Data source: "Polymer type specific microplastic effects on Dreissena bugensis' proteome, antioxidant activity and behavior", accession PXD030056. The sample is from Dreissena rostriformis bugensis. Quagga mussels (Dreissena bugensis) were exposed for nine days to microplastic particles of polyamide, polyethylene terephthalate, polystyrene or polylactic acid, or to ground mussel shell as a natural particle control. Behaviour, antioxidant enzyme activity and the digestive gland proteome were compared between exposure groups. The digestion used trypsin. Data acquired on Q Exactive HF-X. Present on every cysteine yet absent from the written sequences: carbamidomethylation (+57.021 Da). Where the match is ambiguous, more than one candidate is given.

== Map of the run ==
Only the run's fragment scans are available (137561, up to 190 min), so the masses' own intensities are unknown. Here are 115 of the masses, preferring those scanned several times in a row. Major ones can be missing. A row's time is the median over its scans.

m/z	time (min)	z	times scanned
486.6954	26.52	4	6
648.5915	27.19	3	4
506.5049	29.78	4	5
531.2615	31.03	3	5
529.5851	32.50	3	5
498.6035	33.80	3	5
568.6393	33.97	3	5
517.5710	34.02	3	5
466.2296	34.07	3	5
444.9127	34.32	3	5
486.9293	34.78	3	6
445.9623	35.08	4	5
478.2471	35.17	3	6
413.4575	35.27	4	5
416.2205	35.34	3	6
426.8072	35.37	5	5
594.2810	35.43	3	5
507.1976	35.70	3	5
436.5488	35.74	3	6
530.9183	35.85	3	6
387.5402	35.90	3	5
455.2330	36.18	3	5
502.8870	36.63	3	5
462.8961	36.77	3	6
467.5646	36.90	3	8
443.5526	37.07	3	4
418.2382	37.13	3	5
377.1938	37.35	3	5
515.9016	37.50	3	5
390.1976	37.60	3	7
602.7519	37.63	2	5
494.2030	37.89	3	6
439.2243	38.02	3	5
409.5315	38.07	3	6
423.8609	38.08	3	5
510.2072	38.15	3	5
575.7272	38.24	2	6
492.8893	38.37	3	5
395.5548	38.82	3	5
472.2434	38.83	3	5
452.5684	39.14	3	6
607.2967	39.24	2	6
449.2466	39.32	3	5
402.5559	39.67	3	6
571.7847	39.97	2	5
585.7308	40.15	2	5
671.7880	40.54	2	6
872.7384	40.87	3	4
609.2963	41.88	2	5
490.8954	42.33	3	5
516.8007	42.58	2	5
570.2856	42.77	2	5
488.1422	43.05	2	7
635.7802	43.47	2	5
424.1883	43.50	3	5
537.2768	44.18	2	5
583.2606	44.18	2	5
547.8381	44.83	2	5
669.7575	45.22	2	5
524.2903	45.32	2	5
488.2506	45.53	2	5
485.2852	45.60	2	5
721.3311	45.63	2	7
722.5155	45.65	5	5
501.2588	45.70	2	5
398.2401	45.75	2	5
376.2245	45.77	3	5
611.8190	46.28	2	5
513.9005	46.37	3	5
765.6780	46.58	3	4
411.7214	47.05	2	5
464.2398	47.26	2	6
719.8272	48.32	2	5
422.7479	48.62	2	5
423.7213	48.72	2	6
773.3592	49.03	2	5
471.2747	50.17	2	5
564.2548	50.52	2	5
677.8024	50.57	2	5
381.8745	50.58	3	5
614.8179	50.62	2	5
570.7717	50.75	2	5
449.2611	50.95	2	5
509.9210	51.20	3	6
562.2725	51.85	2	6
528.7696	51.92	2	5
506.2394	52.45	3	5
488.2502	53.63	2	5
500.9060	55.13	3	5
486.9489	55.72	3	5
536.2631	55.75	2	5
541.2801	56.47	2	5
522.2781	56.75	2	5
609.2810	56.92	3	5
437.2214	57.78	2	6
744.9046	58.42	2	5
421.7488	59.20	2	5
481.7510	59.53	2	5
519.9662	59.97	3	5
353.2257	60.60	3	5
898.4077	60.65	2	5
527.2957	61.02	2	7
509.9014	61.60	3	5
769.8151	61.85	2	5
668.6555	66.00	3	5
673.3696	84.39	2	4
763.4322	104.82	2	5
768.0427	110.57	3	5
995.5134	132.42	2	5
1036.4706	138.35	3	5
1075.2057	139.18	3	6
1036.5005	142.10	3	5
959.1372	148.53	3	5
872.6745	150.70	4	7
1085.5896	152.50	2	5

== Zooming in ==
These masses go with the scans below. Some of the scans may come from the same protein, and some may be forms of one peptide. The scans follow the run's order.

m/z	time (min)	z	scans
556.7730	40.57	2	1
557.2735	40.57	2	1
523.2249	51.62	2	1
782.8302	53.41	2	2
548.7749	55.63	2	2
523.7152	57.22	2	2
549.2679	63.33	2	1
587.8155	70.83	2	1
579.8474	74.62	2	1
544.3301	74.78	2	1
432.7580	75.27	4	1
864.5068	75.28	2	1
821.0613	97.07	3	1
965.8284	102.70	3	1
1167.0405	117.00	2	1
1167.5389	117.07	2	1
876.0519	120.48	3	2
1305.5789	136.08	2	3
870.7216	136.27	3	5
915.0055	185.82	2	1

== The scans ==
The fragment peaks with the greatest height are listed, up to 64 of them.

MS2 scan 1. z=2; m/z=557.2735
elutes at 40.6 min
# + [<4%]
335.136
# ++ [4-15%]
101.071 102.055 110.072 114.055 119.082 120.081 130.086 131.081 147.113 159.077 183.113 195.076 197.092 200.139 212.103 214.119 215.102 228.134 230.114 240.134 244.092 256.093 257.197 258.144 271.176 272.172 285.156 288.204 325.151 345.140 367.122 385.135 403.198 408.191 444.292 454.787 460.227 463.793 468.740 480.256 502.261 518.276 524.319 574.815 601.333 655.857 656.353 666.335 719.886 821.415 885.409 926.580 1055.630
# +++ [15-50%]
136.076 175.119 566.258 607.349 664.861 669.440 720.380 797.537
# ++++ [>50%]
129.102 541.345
Ions assigned:
y1	147.113
y4	408.191
y6	566.258
y9	885.409
b2	228.134
b3	285.156
y1-18	129.102
y1-17	130.086
y6-64	502.261
y7-64	601.333
y9-64	821.415
a2	200.139
immonium Y	136.076
Call: INGYVSAGM(ox)GK at M+1
Posterior probability: 0.70
Other possibilities: something else [0.30]
Protein: Sulfatase N-terminal domain-containing protein (DPMN_080497, A0A9D3YST6, Dreissena polymorpha), if the peptide is right

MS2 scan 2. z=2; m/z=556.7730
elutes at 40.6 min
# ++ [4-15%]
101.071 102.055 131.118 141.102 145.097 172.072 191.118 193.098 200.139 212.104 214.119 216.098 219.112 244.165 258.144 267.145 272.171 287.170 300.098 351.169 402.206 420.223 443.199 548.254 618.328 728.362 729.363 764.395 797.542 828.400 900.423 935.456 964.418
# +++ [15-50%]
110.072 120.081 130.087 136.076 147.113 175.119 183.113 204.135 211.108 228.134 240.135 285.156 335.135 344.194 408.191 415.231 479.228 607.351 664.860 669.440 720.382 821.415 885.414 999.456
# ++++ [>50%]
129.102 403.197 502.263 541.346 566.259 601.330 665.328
Ions assigned:
y1	147.113
y2	204.135
y3	351.169
y4	408.191
y5	479.228
y6	566.259
y7	665.328
y8	828.400
y9	885.414
y10	999.456
b2	228.134
b3	285.156
y1-18	129.102
y1-17	130.087
y3-64	287.170
y4-64	344.194
y5-64	415.231
y6-64	502.263
y7-64	601.330
y8-64	764.395
y9-64	821.415
y10-64	935.456
b2-17	211.108
b3-18	267.145
a2	200.139
internal SAG	216.098
internal VSA-18	240.135
internal VSA	258.144
internal NGY	335.135
immonium Y	136.076
Call: INGYVSAGM(ox)GK
Posterior probability: 0.99
Protein: Sulfatase N-terminal domain-containing protein (DPMN_080497, A0A9D3YST6, Dreissena polymorpha)

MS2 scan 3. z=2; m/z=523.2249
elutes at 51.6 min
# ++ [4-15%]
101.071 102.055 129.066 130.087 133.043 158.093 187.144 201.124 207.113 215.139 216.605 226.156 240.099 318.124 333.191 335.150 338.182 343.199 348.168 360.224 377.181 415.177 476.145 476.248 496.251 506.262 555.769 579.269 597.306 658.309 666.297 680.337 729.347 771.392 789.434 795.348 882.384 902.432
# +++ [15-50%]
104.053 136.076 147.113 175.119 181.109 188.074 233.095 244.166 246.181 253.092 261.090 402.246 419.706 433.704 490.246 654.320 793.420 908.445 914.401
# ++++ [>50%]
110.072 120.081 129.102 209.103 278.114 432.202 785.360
Ions assigned:
y1	175.119
y3	333.191
y4	496.251
y6	654.320
y7	785.360
y8	914.401
b2	261.090
y1-17	158.093
a2	233.095
immonium E	102.055
immonium M	104.053
immonium Y	136.076
Call: MEMGTYASR
Posterior probability: 0.99
Protein: isocitrate dehydrogenase (NAD(+)) (DPMN_106364, A0A9D4K4U7, Dreissena polymorpha)

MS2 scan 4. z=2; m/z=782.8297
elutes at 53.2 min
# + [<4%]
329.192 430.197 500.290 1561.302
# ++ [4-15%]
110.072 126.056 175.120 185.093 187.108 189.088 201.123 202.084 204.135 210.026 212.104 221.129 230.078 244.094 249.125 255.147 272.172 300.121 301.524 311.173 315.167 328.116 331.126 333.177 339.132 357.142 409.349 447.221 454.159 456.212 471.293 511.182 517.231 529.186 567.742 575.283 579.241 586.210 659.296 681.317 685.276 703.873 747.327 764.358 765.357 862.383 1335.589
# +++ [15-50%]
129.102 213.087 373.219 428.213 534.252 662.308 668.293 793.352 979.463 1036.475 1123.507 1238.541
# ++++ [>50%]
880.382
Ions assigned:
y1	175.120
y2	272.172
y3	373.219
y5	575.283
y6	662.308
y7	793.352
y8	880.382
y9	979.463
y10	1036.475
y11	1123.507
y12	1238.541
y13	1335.589
y13^2	668.293
b3	230.078
b6	529.186
b7	586.210
b8	685.276
y2-17	255.147
y8-18	862.383
y13-18^2	659.296
b6-18	511.182
a3	202.084
internal DP-28	185.093
internal VS	187.108
internal DP	213.087
internal PDS	300.121
internal DPD	328.116
internal PDSG	357.142
internal PDSGV	456.212
Call: GGDPDSGVSMSSDTPR
Posterior probability: 0.99
Protein: PDZ domain-containing protein (DPMN_024819, A0A9D4LS34, Dreissena polymorpha)

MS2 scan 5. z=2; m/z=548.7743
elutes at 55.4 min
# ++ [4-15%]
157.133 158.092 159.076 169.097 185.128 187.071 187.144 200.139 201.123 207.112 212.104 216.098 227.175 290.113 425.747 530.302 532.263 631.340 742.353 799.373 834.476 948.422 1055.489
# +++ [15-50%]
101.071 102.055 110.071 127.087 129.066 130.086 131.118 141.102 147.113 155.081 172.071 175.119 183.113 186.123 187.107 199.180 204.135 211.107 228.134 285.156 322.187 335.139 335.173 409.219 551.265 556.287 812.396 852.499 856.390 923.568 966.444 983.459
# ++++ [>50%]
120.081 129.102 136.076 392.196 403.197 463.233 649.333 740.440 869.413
Against scan 2, the neutral mass is about 16.00 Da lighter. Shared peaks include that scan's b2, b3, y1 and y2. Shifted by that mass: scan 2's y3 to 335.173, y4 to 392.196, y5 to 463.233, y7 to 649.333, y8 to 812.396.
Ions assigned:
y1	147.113
y2	204.135
y3	335.173
y4	392.196
y5	463.233
y7	649.333
y8	812.396
y9	869.413
y10	983.459
b2	228.134
b3	285.156
y1-18	129.102
y1-17	130.086
y2-18	186.123
y2-17	187.107
b2-17	211.107
a2	200.139
internal AG-28	101.071
internal AG	129.066
internal SA	159.076
internal NG	172.071
internal SAG	216.098
immonium Y	136.076
Call: INGYVSAGMGK
Posterior probability: 0.99
Protein: Sulfatase N-terminal domain-containing protein (DPMN_080497, A0A9D3YST6, Dreissena polymorpha)

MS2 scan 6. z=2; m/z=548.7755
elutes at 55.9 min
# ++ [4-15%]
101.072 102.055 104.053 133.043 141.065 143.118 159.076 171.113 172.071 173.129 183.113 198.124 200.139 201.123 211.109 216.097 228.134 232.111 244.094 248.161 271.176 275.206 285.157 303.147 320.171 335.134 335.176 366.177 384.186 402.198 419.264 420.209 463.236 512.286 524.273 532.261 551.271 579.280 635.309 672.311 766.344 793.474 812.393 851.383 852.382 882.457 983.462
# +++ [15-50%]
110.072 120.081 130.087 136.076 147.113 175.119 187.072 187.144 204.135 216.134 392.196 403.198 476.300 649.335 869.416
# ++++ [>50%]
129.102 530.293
Same precursor as scan 5. Shared peaks include scan 5's y2, y3, y4, y5, y7, y8, y9 and y10.
Ions assigned:
y1	147.113
y2	204.135
y3	335.176
y4	392.196
y5	463.236
y7	649.335
y8	812.393
y9	869.416
y10	983.462
b2	228.134
b3	285.157
y1-18	129.102
y1-17	130.087
y6-18	532.261
y9-17	852.382
b2-17	211.109
a2	200.139
internal SAG	216.097
internal NGY	335.134
immonium M	104.053
immonium Y	136.076
Call: INGYVSAGMGK
Posterior probability: 0.99
Protein: Sulfatase N-terminal domain-containing protein (DPMN_080497, A0A9D3YST6, Dreissena polymorpha)

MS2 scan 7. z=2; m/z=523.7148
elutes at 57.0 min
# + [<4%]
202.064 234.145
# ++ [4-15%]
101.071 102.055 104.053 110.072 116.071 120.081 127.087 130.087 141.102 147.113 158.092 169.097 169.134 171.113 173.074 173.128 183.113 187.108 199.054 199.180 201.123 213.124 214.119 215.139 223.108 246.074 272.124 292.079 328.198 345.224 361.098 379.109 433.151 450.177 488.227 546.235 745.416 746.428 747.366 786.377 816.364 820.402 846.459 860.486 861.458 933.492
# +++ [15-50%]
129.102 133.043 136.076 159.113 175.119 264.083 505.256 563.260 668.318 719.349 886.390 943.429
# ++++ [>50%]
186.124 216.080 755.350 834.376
Ions assigned:
y1	175.119
y3	345.224
y4	505.256
y5	668.318
y6	755.350
y7	886.390
b2	292.079
b3	379.109
y1-17	158.092
y3-17	328.198
y4-17	488.227
b3-18	361.098
a1	133.043
a2	264.083
immonium M	104.053
immonium Y	136.076
Call: CMSYCGLR
Posterior probability: 0.99
Protein: Reelin (DPMN_131598, A0A9D4FVA9, Dreissena polymorpha)

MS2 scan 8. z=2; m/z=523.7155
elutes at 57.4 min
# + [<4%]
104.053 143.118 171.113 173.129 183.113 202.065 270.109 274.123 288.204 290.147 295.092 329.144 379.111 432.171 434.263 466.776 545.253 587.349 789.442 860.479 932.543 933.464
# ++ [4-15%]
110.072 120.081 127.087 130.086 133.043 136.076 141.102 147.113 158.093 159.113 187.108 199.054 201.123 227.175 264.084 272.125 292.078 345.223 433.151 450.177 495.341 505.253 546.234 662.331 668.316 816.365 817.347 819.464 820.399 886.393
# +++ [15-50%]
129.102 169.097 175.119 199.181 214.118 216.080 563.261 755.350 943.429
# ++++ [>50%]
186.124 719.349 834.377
Same precursor as scan 7 and at about the same time. The peaks in common include that scan's b2, b3, y1, y3, y4, y5, y6 and y7.
Ions assigned:
y1	175.119
y2	288.204
y3	345.223
y4	505.253
y5	668.316
y6	755.350
y7	886.393
b2	292.078
b3	379.111
y1-17	158.093
a1	133.043
a2	264.084
immonium M	104.053
immonium Y	136.076
Call: CMSYCGLR
Posterior probability: 0.99
Protein: Reelin (DPMN_131598, A0A9D4FVA9, Dreissena polymorpha)

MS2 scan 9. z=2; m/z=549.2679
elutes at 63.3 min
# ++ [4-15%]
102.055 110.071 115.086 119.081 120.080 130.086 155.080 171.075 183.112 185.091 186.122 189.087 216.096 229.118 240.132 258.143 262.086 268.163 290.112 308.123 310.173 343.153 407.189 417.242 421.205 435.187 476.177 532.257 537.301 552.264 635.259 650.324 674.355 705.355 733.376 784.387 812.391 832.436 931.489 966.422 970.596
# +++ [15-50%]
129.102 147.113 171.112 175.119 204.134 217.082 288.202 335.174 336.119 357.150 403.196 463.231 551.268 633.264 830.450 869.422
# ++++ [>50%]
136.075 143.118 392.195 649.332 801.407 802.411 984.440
Compared with scan 6, this peptide measures about 0.98 Da heavier. Shared peaks include scan 6's y1, y2, y3, y4, y5, y7, y8 and y9. Shifted by that mass: scan 6's b2 to 229.118, y10 to 984.440.
Ions assigned:
y1	147.113
y2	204.134
y3	335.174
y4	392.195
y5	463.231
y7	649.332
y8	812.391
y9	869.422
y10	984.440
b2	229.118
y1-18	129.102
y1-17	130.086
y2-18	186.122
y6-18	532.257
a3	258.143
internal SAG	216.096
internal N(deam)GY	336.119
internal GYVS	407.189
internal YVSA	421.205
internal N(deam)GYV	435.187
immonium Y	136.075
Call: IN(deam)GYVSAGMGK
Posterior probability: 0.99
Protein: Sulfatase N-terminal domain-containing protein (DPMN_080497, A0A9D3YST6, Dreissena polymorpha)

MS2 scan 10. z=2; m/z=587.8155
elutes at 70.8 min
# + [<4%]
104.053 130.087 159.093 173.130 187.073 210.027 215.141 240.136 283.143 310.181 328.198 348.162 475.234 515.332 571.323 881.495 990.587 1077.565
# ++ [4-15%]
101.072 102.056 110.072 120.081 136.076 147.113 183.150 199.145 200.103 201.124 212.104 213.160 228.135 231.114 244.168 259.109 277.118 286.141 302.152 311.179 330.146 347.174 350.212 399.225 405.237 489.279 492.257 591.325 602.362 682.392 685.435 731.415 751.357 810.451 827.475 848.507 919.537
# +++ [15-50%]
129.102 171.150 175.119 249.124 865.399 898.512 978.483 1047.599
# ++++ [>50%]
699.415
Ions assigned:
y1	175.119
y4	489.279
y5	602.362
y6	699.415
y6^2	350.212
y7	827.475
y8	898.512
b2	277.118
y6-17	682.392
y7-17	810.451
y7-18^2	405.237
b2-18	259.109
b3-18	330.146
a1	102.056
a2	249.124
internal LS-28	173.130
internal AQ	200.103
internal LS	201.124
internal VQ	228.135
internal FAQ	347.174
immonium Q	101.072
immonium F	120.081
Call: EFAQPLSVQR
Posterior probability: 0.99
Protein: PDZ domain-containing protein (DPMN_024819, A0A9D4LS34, Dreissena polymorpha)
Apparently also in the isolation window: VVLNCVGPYR (2+), giving b2 199.145, y4 492.257, y5 591.325, y6 751.357, y7 865.399, y8 978.483

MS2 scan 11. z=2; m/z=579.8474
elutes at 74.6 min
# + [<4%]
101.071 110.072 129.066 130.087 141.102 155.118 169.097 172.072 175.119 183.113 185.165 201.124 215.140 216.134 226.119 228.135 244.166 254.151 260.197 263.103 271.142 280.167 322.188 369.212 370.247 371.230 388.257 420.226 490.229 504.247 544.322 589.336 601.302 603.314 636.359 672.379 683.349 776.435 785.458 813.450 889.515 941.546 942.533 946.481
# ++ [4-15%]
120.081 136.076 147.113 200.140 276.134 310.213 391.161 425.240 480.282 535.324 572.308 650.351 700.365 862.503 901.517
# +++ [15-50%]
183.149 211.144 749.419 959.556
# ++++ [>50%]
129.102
Ions assigned:
y1	147.113
y2	260.197
y3	388.257
y4	535.324
y5	650.351
y6	749.419
y7	862.503
y8	959.556
y8^2	480.282
b2	200.140
y1-18	129.102
y1-17	130.087
y3-18	370.247
y3-17	371.230
y8-18	941.546
y8-17	942.533
b2-17	183.113
b3-17	280.167
internal PLV	310.213
internal DFQ	391.161
internal PLVD	425.240
internal VDFQ	490.229
internal DFQI	504.247
internal PLVDF	572.308
internal PLVDFQ	700.365
immonium Q	101.071
immonium F	120.081
Call: AKPLVDFQIK
Posterior probability: 0.99
Protein: Sulfatase N-terminal domain-containing protein (DPMN_080497, A0A9D3YST6, Dreissena polymorpha)

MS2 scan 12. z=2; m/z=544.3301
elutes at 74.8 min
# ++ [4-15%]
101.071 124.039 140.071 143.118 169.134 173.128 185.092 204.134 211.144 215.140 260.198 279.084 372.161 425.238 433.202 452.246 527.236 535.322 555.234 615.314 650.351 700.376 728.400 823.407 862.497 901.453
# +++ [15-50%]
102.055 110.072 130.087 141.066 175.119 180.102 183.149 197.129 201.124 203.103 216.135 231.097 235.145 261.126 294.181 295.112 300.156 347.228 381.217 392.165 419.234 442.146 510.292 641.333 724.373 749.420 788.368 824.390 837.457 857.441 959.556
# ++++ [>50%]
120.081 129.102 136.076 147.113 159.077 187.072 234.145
Against scan 11, this peptide measures about 71.03 Da lighter. Shared peaks include scan 11's y1, y2, y4, y5, y6, y7 and y8.
Ions assigned:
y1	147.113
y2	260.198
y4	535.322
y5	650.351
y6	749.420
y7	862.497
y8	959.556
y1-18	129.102
y1-17	130.087
b4-17^2	211.144
immonium Q	101.071
immonium F	120.081
Call: KPLVDFQIK
Posterior probability: 0.99
Protein: Sulfatase N-terminal domain-containing protein (DPMN_080497, A0A9D3YST6, Dreissena polymorpha)

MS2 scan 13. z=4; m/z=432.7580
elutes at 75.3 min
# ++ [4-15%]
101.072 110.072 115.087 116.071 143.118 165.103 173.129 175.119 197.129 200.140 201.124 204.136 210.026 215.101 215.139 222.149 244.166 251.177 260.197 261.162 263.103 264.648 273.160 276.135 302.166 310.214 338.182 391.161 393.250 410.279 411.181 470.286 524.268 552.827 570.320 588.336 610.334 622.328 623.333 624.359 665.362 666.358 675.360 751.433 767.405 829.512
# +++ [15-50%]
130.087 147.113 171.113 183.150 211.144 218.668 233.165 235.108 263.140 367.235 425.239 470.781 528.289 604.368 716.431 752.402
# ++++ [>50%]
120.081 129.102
Compared with scan 11, this peptide measures about 569.32 Da heavier. The peaks in common include that scan's b2, y1 and y2.
Ions assigned:
y1	147.113
y2	260.197
y5	588.336
y6	716.431
y7	829.512
y9^2	552.827
y10^2	610.334
b2	200.140
b4	410.279
y1-18	129.102
y1-17	130.087
y5-18	570.320
y8-18^2	470.286
y8-17^2	470.781
b4-17	393.250
b4-17^2	197.129
internal PLV	310.214
internal DFQ	391.161
internal PLVD	425.239
immonium Q	101.072
immonium F	120.081
Call: AKPLVDFQIKEQALK
Posterior probability: 0.99
Protein: Sulfatase N-terminal domain-containing protein (DPMN_080497, A0A9D3YST6, Dreissena polymorpha)

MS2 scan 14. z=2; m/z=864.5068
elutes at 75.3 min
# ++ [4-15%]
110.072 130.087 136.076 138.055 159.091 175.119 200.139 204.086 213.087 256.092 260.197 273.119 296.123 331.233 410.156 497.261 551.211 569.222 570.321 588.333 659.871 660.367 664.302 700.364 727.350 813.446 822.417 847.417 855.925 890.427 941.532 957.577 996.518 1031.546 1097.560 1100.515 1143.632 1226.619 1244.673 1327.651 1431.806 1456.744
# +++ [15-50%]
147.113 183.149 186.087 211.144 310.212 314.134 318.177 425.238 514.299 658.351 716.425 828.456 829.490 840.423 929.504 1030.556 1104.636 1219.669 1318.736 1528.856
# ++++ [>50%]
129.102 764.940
The same neutral mass as scan 13, in a different charge state and at about the same time. Shared peaks include that scan's b2, y1, y2, y5 and y6.
Ions assigned:
y1	147.113
y2	260.197
y3	331.233
y5	588.333
y6	716.425
y8	957.577
y9	1104.636
y10	1219.669
y11	1318.736
y11^2	659.871
y12	1431.806
y13	1528.856
y13^2	764.940
b2	200.139
y1-18	129.102
y1-17	130.087
y5-18	570.321
internal PLV	310.212
internal PLVD	425.238
internal PLVDFQ	700.364
y11^2 M+1	660.367
Call: AKPLVDFQIKEQALK
Posterior probability: 0.99
Protein: Sulfatase N-terminal domain-containing protein (DPMN_080497, A0A9D3YST6, Dreissena polymorpha)

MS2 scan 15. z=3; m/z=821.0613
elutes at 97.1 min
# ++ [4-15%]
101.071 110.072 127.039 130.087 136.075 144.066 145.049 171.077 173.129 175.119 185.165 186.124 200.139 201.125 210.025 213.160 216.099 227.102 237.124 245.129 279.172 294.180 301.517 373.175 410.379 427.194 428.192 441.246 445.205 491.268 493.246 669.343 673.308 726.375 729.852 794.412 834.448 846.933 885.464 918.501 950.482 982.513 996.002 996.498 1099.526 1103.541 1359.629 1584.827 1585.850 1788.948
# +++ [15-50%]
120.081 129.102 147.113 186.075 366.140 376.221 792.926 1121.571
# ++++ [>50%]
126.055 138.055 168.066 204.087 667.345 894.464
Ions assigned:
y1	147.113
y2	294.180
y3	441.246
y5	667.345
y8	982.513
b9	918.501
y1-18	129.102
y1-17	130.087
HexNAc fragment	138.055
HexNAc fragment	144.066
HexNAc-2H2O	168.066
HexNAc-H2O	186.075
HexNAc	204.087
HexHexNAc	366.140
Y0^2	792.926
Y1^2	894.464
Y2^2	996.002
Y0	1584.827
internal PE	227.102
immonium F	120.081
Y2^2 M+1	996.498
Call: KVGGNFTTIPEFFK plus an N-glycan near 876 Da; its composition is open
Posterior probability: 0.90
Protein: Sulfatase N-terminal domain-containing protein (DPMN_080497, A0A9D3YST6, Dreissena polymorpha)

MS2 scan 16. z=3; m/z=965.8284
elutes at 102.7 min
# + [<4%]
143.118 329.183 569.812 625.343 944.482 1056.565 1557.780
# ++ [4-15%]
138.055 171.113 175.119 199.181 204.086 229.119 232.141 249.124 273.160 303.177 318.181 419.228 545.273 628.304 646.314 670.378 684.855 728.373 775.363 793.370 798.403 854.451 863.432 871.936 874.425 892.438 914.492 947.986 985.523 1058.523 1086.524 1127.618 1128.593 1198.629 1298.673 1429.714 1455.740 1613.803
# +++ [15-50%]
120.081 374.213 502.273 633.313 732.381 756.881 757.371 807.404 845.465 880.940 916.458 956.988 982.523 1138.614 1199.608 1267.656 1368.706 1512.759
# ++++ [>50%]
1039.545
Ions assigned: none made
Call: unknown
Seems to contain ions of: VAFTGSTEVGHLVMQAAGR (2+), giving b2 171.113, y1 175.119, y2 232.141, y3 303.177, b3 318.181, y4 374.213, b4 419.228, y5 502.273, y6 633.313, y7 732.381, b8 793.370, y8 845.465, b9 892.438, y9 982.523, y10 1039.545, b11 1086.524, y11 1138.614, b12 1199.608, y12 1267.656, b13 1298.673, y13 1368.706, b14 1429.714, y14 1455.740, y15 1512.759, b15 1557.780, y16 1613.803

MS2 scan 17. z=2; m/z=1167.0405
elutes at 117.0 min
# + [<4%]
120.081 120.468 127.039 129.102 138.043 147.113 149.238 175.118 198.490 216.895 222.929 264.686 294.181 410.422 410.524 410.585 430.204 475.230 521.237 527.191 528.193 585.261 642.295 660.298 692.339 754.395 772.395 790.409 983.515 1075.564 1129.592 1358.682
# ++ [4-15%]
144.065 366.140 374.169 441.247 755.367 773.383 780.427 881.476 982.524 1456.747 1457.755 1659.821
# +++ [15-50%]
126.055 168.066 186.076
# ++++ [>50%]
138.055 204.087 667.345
Ions assigned:
y1	147.113
y2	294.181
y3	441.247
y5	667.345
y6	780.427
y7	881.476
y8	982.524
y9	1129.592
b5	475.230
b8	790.409
b7-17	660.298
b8-18	772.395
b8-17	773.383
a2	129.102
HexNAc fragment	138.055
HexNAc fragment	144.065
HexNAc-2H2O	168.066
HexNAc-H2O	186.076
HexNAc	204.087
HexHexNAc	366.140
Hex2HexNAc	528.193
Y0	1456.747
Y1	1659.821
internal PEF	374.169
internal PEFF	521.237
immonium F	120.081
Y0 M+1	1457.755
Call: VGGNFTTIPEFFK carrying about 876 Da of N-glycan of unsettled composition
Posterior probability: 0.90
Protein: Sulfatase N-terminal domain-containing protein (DPMN_080497, A0A9D3YST6, Dreissena polymorpha)

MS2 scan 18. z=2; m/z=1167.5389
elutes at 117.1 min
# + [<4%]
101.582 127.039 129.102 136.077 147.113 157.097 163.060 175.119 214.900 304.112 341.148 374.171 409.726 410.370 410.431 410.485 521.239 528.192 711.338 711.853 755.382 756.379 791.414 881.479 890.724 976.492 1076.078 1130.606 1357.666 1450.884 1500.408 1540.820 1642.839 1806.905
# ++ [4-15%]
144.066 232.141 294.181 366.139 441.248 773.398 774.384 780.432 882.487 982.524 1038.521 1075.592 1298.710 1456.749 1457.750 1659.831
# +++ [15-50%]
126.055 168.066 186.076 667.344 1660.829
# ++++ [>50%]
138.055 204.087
Ions assigned:
y1	147.113
y2	294.181
y3	441.248
y5	667.344
y6	780.432
y7	881.479
y8	982.524
y12	1357.666
b2	157.097
a2	129.102
HexNAc fragment	138.055
HexNAc fragment	144.066
HexNAc-2H2O	168.066
HexNAc-H2O	186.076
HexNAc	204.087
HexHexNAc	366.139
Hex2HexNAc	528.192
Y0	1456.749
Y1	1659.831
internal PEF	374.171
internal PEFF	521.239
Call: VGGNFTTIPEFFK with an N-glycan of about 876 Da, composition not settled, taking the precursor as the M+1 isotope peak
Posterior probability: 0.90
Protein: Sulfatase N-terminal domain-containing protein (DPMN_080497, A0A9D3YST6, Dreissena polymorpha)

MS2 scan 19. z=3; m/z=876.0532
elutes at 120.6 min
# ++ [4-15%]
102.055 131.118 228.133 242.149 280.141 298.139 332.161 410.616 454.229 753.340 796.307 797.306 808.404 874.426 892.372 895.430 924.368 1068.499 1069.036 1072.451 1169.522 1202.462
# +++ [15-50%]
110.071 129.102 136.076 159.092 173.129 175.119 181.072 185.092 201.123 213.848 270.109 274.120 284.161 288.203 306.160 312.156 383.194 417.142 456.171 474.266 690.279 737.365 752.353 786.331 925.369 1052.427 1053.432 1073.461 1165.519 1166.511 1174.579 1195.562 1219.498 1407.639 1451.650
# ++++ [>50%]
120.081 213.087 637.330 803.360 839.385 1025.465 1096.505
Ions assigned:
y1	175.119
y2	288.203
y4	474.266
y5	637.330
y6	752.353
y7	839.385
y8	1025.465
y9	1096.505
y10	1195.562
y12	1407.639
b7	803.360
b10	1072.451
b11	1219.498
b7-17	786.331
b11-17	1202.462
internal PD-28	185.092
internal PD	213.087
internal PDG	270.109
internal WS	274.120
internal PDV	312.156
internal YAP	332.161
internal PDVA	383.194
internal PDGM(ox)	417.142
internal PDNE	456.171
immonium E	102.055
immonium Y	136.076
immonium W	159.092
Call: LPDNEYAPDGM(ox)PDVAWSDYGELR
Posterior probability: 0.99
Protein: Sulfatase N-terminal domain-containing protein (DPMN_080497, A0A9D3YST6, Dreissena polymorpha)

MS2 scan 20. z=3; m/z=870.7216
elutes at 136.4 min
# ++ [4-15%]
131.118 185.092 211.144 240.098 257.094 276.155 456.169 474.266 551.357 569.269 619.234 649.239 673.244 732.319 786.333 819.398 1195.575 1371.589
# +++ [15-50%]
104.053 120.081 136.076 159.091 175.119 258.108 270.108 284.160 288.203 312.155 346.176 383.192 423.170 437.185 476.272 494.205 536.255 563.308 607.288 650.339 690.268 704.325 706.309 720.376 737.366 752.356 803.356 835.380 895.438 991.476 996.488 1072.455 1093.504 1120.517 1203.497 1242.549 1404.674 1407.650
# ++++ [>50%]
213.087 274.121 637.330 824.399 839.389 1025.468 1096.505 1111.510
Compared with scan 19, this peptide measures about 15.99 Da lighter. The peaks in common include scan 19's y4, y5, y6, y7, y8, y9, y10 and y12. Shifted by that mass: scan 19's b11 to 1203.497.
Ions assigned:
y1	175.119
y2	288.203
y4	474.266
y5	637.330
y6	752.356
y7	839.389
y8	1025.468
y9	1096.505
y10	1195.575
y12	1407.650
y12^2	704.325
b2	211.144
b6	732.319
b7	803.356
b10	1072.455
b11	1203.497
b7-17	786.333
internal PDG	270.108
internal PDV	312.155
internal PDVA	383.192
internal PDNE	456.169
internal PDVAW	569.269
internal PDNEY	619.234
internal PDNEYA	690.268
immonium M	104.053
immonium Y	136.076
immonium W	159.091
Call: LPDNEYAPDGMPDVAWSDYGELR
Posterior probability: 0.99
Protein: Sulfatase N-terminal domain-containing protein (DPMN_080497, A0A9D3YST6, Dreissena polymorpha)

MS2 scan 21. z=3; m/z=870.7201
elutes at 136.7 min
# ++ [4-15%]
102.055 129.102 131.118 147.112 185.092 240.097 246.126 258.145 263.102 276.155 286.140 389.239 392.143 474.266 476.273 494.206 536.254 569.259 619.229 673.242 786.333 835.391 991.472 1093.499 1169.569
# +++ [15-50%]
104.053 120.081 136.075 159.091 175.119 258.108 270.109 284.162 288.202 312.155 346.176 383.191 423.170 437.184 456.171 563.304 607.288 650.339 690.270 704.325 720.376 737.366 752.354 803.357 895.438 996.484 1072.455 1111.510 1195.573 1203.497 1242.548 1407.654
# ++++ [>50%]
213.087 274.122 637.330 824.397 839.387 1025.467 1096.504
Same precursor as scan 20 and at about the same time. The peaks in common include scan 20's y5, y6, y7, y8, y9, y10, y12 and y12^2.
Ions assigned:
y1	175.119
y2	288.202
y4	474.266
y5	637.330
y6	752.354
y7	839.387
y8	1025.467
y9	1096.504
y10	1195.573
y12	1407.654
y12^2	704.325
b5	569.259
b7	803.357
b10	1072.455
b11	1203.497
b7-17	786.333
internal PDG	270.109
internal DVA	286.140
internal PDV	312.155
internal PDVA	383.191
internal PDNE	456.171
internal PDNEYA	690.270
immonium E	102.055
immonium M	104.053
immonium Y	136.075
immonium W	159.091
Call: LPDNEYAPDGMPDVAWSDYGELR
Posterior probability: 0.99
Protein: Sulfatase N-terminal domain-containing protein (DPMN_080497, A0A9D3YST6, Dreissena polymorpha)

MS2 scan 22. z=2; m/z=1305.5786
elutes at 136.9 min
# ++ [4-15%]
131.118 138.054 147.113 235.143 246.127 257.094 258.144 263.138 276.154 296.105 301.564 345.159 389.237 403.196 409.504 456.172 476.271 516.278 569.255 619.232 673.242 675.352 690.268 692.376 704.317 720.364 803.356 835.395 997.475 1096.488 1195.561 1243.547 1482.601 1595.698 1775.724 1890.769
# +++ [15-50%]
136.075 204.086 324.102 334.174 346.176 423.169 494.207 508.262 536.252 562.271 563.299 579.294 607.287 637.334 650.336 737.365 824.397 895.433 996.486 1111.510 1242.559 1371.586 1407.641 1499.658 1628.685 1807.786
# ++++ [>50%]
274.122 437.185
The same neutral mass as scan 20, at another charge. Shared peaks include that scan's b7, y5, y9, y10, y12 and y12^2.
Ions assigned:
y5	637.334
y9	1096.488
y10	1195.561
y12	1407.641
y12^2	704.317
y14	1595.698
y16	1807.786
b5	569.255
b7	803.356
immonium Y	136.075
Call: LPDNEYAPDGMPDVAWSDYGELR
Posterior probability: 0.90
Protein: Sulfatase N-terminal domain-containing protein (DPMN_080497, A0A9D3YST6, Dreissena polymorpha)

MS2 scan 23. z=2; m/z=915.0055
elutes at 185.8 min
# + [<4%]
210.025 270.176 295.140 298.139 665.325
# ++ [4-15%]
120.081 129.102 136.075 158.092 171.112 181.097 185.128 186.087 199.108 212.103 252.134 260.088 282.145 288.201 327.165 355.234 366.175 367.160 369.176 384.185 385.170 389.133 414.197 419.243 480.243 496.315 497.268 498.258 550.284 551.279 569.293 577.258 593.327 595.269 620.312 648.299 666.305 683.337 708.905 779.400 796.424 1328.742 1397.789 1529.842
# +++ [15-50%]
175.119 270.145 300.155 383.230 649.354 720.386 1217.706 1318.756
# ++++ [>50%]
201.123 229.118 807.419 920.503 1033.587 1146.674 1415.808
Ions assigned:
y1	175.119
y2	288.201
y3	419.243
y4	550.284
y5	649.354
y6	720.386
y7	807.419
y8	920.503
y9	1033.587
y10	1146.674
y11	1217.706
y12	1318.756
y13	1415.808
y14	1529.842
b2	229.118
b3	300.155
b4	414.197
b7	683.337
b8	796.424
y1-17	158.092
y13-18	1397.789
b3-18	282.145
b6-17	595.269
b7-18	665.325
b7-17	666.305
b8-17	779.400
a2	201.123
internal AV	171.112
internal PT-18	181.097
internal LA	185.128
internal AN	186.087
internal PT	199.108
internal NP	212.103
internal PTA-18	252.134
internal PTA	270.145
internal PTAL	383.230
internal ANPT	384.185
internal PTALL	496.315
Call: DLANPTALLLSAVMMLR
Posterior probability: 0.99
Protein: isocitrate dehydrogenase (NAD(+)) (DPMN_106364, A0A9D4K4U7, Dreissena polymorpha)

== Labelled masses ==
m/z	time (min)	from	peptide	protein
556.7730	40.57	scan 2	INGYVSAGM(ox)GK	Sulfatase N-terminal domain-containing protein (A0A9D3YST6)
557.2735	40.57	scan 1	INGYVSAGM(ox)GK at M+1 (uncertain)	Sulfatase N-terminal domain-containing protein (A0A9D3YST6), if the peptide is right
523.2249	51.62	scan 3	MEMGTYASR	isocitrate dehydrogenase (NAD(+)) (A0A9D4K4U7)
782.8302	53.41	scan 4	GGDPDSGVSMSSDTPR	PDZ domain-containing protein (A0A9D4LS34)
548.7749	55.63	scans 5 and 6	INGYVSAGMGK	Sulfatase N-terminal domain-containing protein (A0A9D3YST6)
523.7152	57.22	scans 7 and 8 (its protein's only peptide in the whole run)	CMSYCGLR	Reelin (A0A9D4FVA9) (rests on one peptide)
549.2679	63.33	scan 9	IN(deam)GYVSAGMGK	Sulfatase N-terminal domain-containing protein (A0A9D3YST6)
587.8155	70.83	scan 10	EFAQPLSVQR	PDZ domain-containing protein (A0A9D4LS34)
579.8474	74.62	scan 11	AKPLVDFQIK	Sulfatase N-terminal domain-containing protein (A0A9D3YST6)
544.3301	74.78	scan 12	KPLVDFQIK	Sulfatase N-terminal domain-containing protein (A0A9D3YST6)
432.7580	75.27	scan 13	AKPLVDFQIKEQALK	Sulfatase N-terminal domain-containing protein (A0A9D3YST6)
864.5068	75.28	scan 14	AKPLVDFQIKEQALK	Sulfatase N-terminal domain-containing protein (A0A9D3YST6)
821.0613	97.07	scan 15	KVGGNFTTIPEFFK, glycosylated (about 876 Da of glycan, composition uncertain)	Sulfatase N-terminal domain-containing protein (A0A9D3YST6)
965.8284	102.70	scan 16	unknown	-
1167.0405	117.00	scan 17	VGGNFTTIPEFFK with an N-glycan of about 876 Da, composition not settled	Sulfatase N-terminal domain-containing protein (A0A9D3YST6)
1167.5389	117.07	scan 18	VGGNFTTIPEFFK with an N-glycan of about 876 Da, composition not settled, taking the precursor as the M+1 isotope peak	Sulfatase N-terminal domain-containing protein (A0A9D3YST6)
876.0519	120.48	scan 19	LPDNEYAPDGM(ox)PDVAWSDYGELR	Sulfatase N-terminal domain-containing protein (A0A9D3YST6)
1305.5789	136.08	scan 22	LPDNEYAPDGMPDVAWSDYGELR	Sulfatase N-terminal domain-containing protein (A0A9D3YST6)
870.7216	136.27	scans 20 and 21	LPDNEYAPDGMPDVAWSDYGELR	Sulfatase N-terminal domain-containing protein (A0A9D3YST6)
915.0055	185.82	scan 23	DLANPTALLLSAVMMLR	isocitrate dehydrogenase (NAD(+)) (A0A9D4K4U7)

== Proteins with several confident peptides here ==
- Scans 2, 5, 6, 9, 11, 12, 13, 14, 15, 17, 18, 19, 20, 21 and 22: 7 peptides of Sulfatase N-terminal domain-containing protein (DPMN_080497, A0A9D3YST6, Dreissena polymorpha). These scans cover residues 102-126, 170-184 and 230-252 of its 504 residues. Scan 1 may belong here too.
- Scans 3 and 23: 2 peptides of isocitrate dehydrogenase (NAD(+)) (DPMN_106364, A0A9D4K4U7, Dreissena polymorpha). These scans cover residues 15-31 and 33-41 of its 71 residues.
- Scans 4 and 10: 2 peptides of PDZ domain-containing protein (DPMN_024819, A0A9D4LS34, Dreissena polymorpha). These scans cover residues 24-33 and 544-559 of its 620 residues.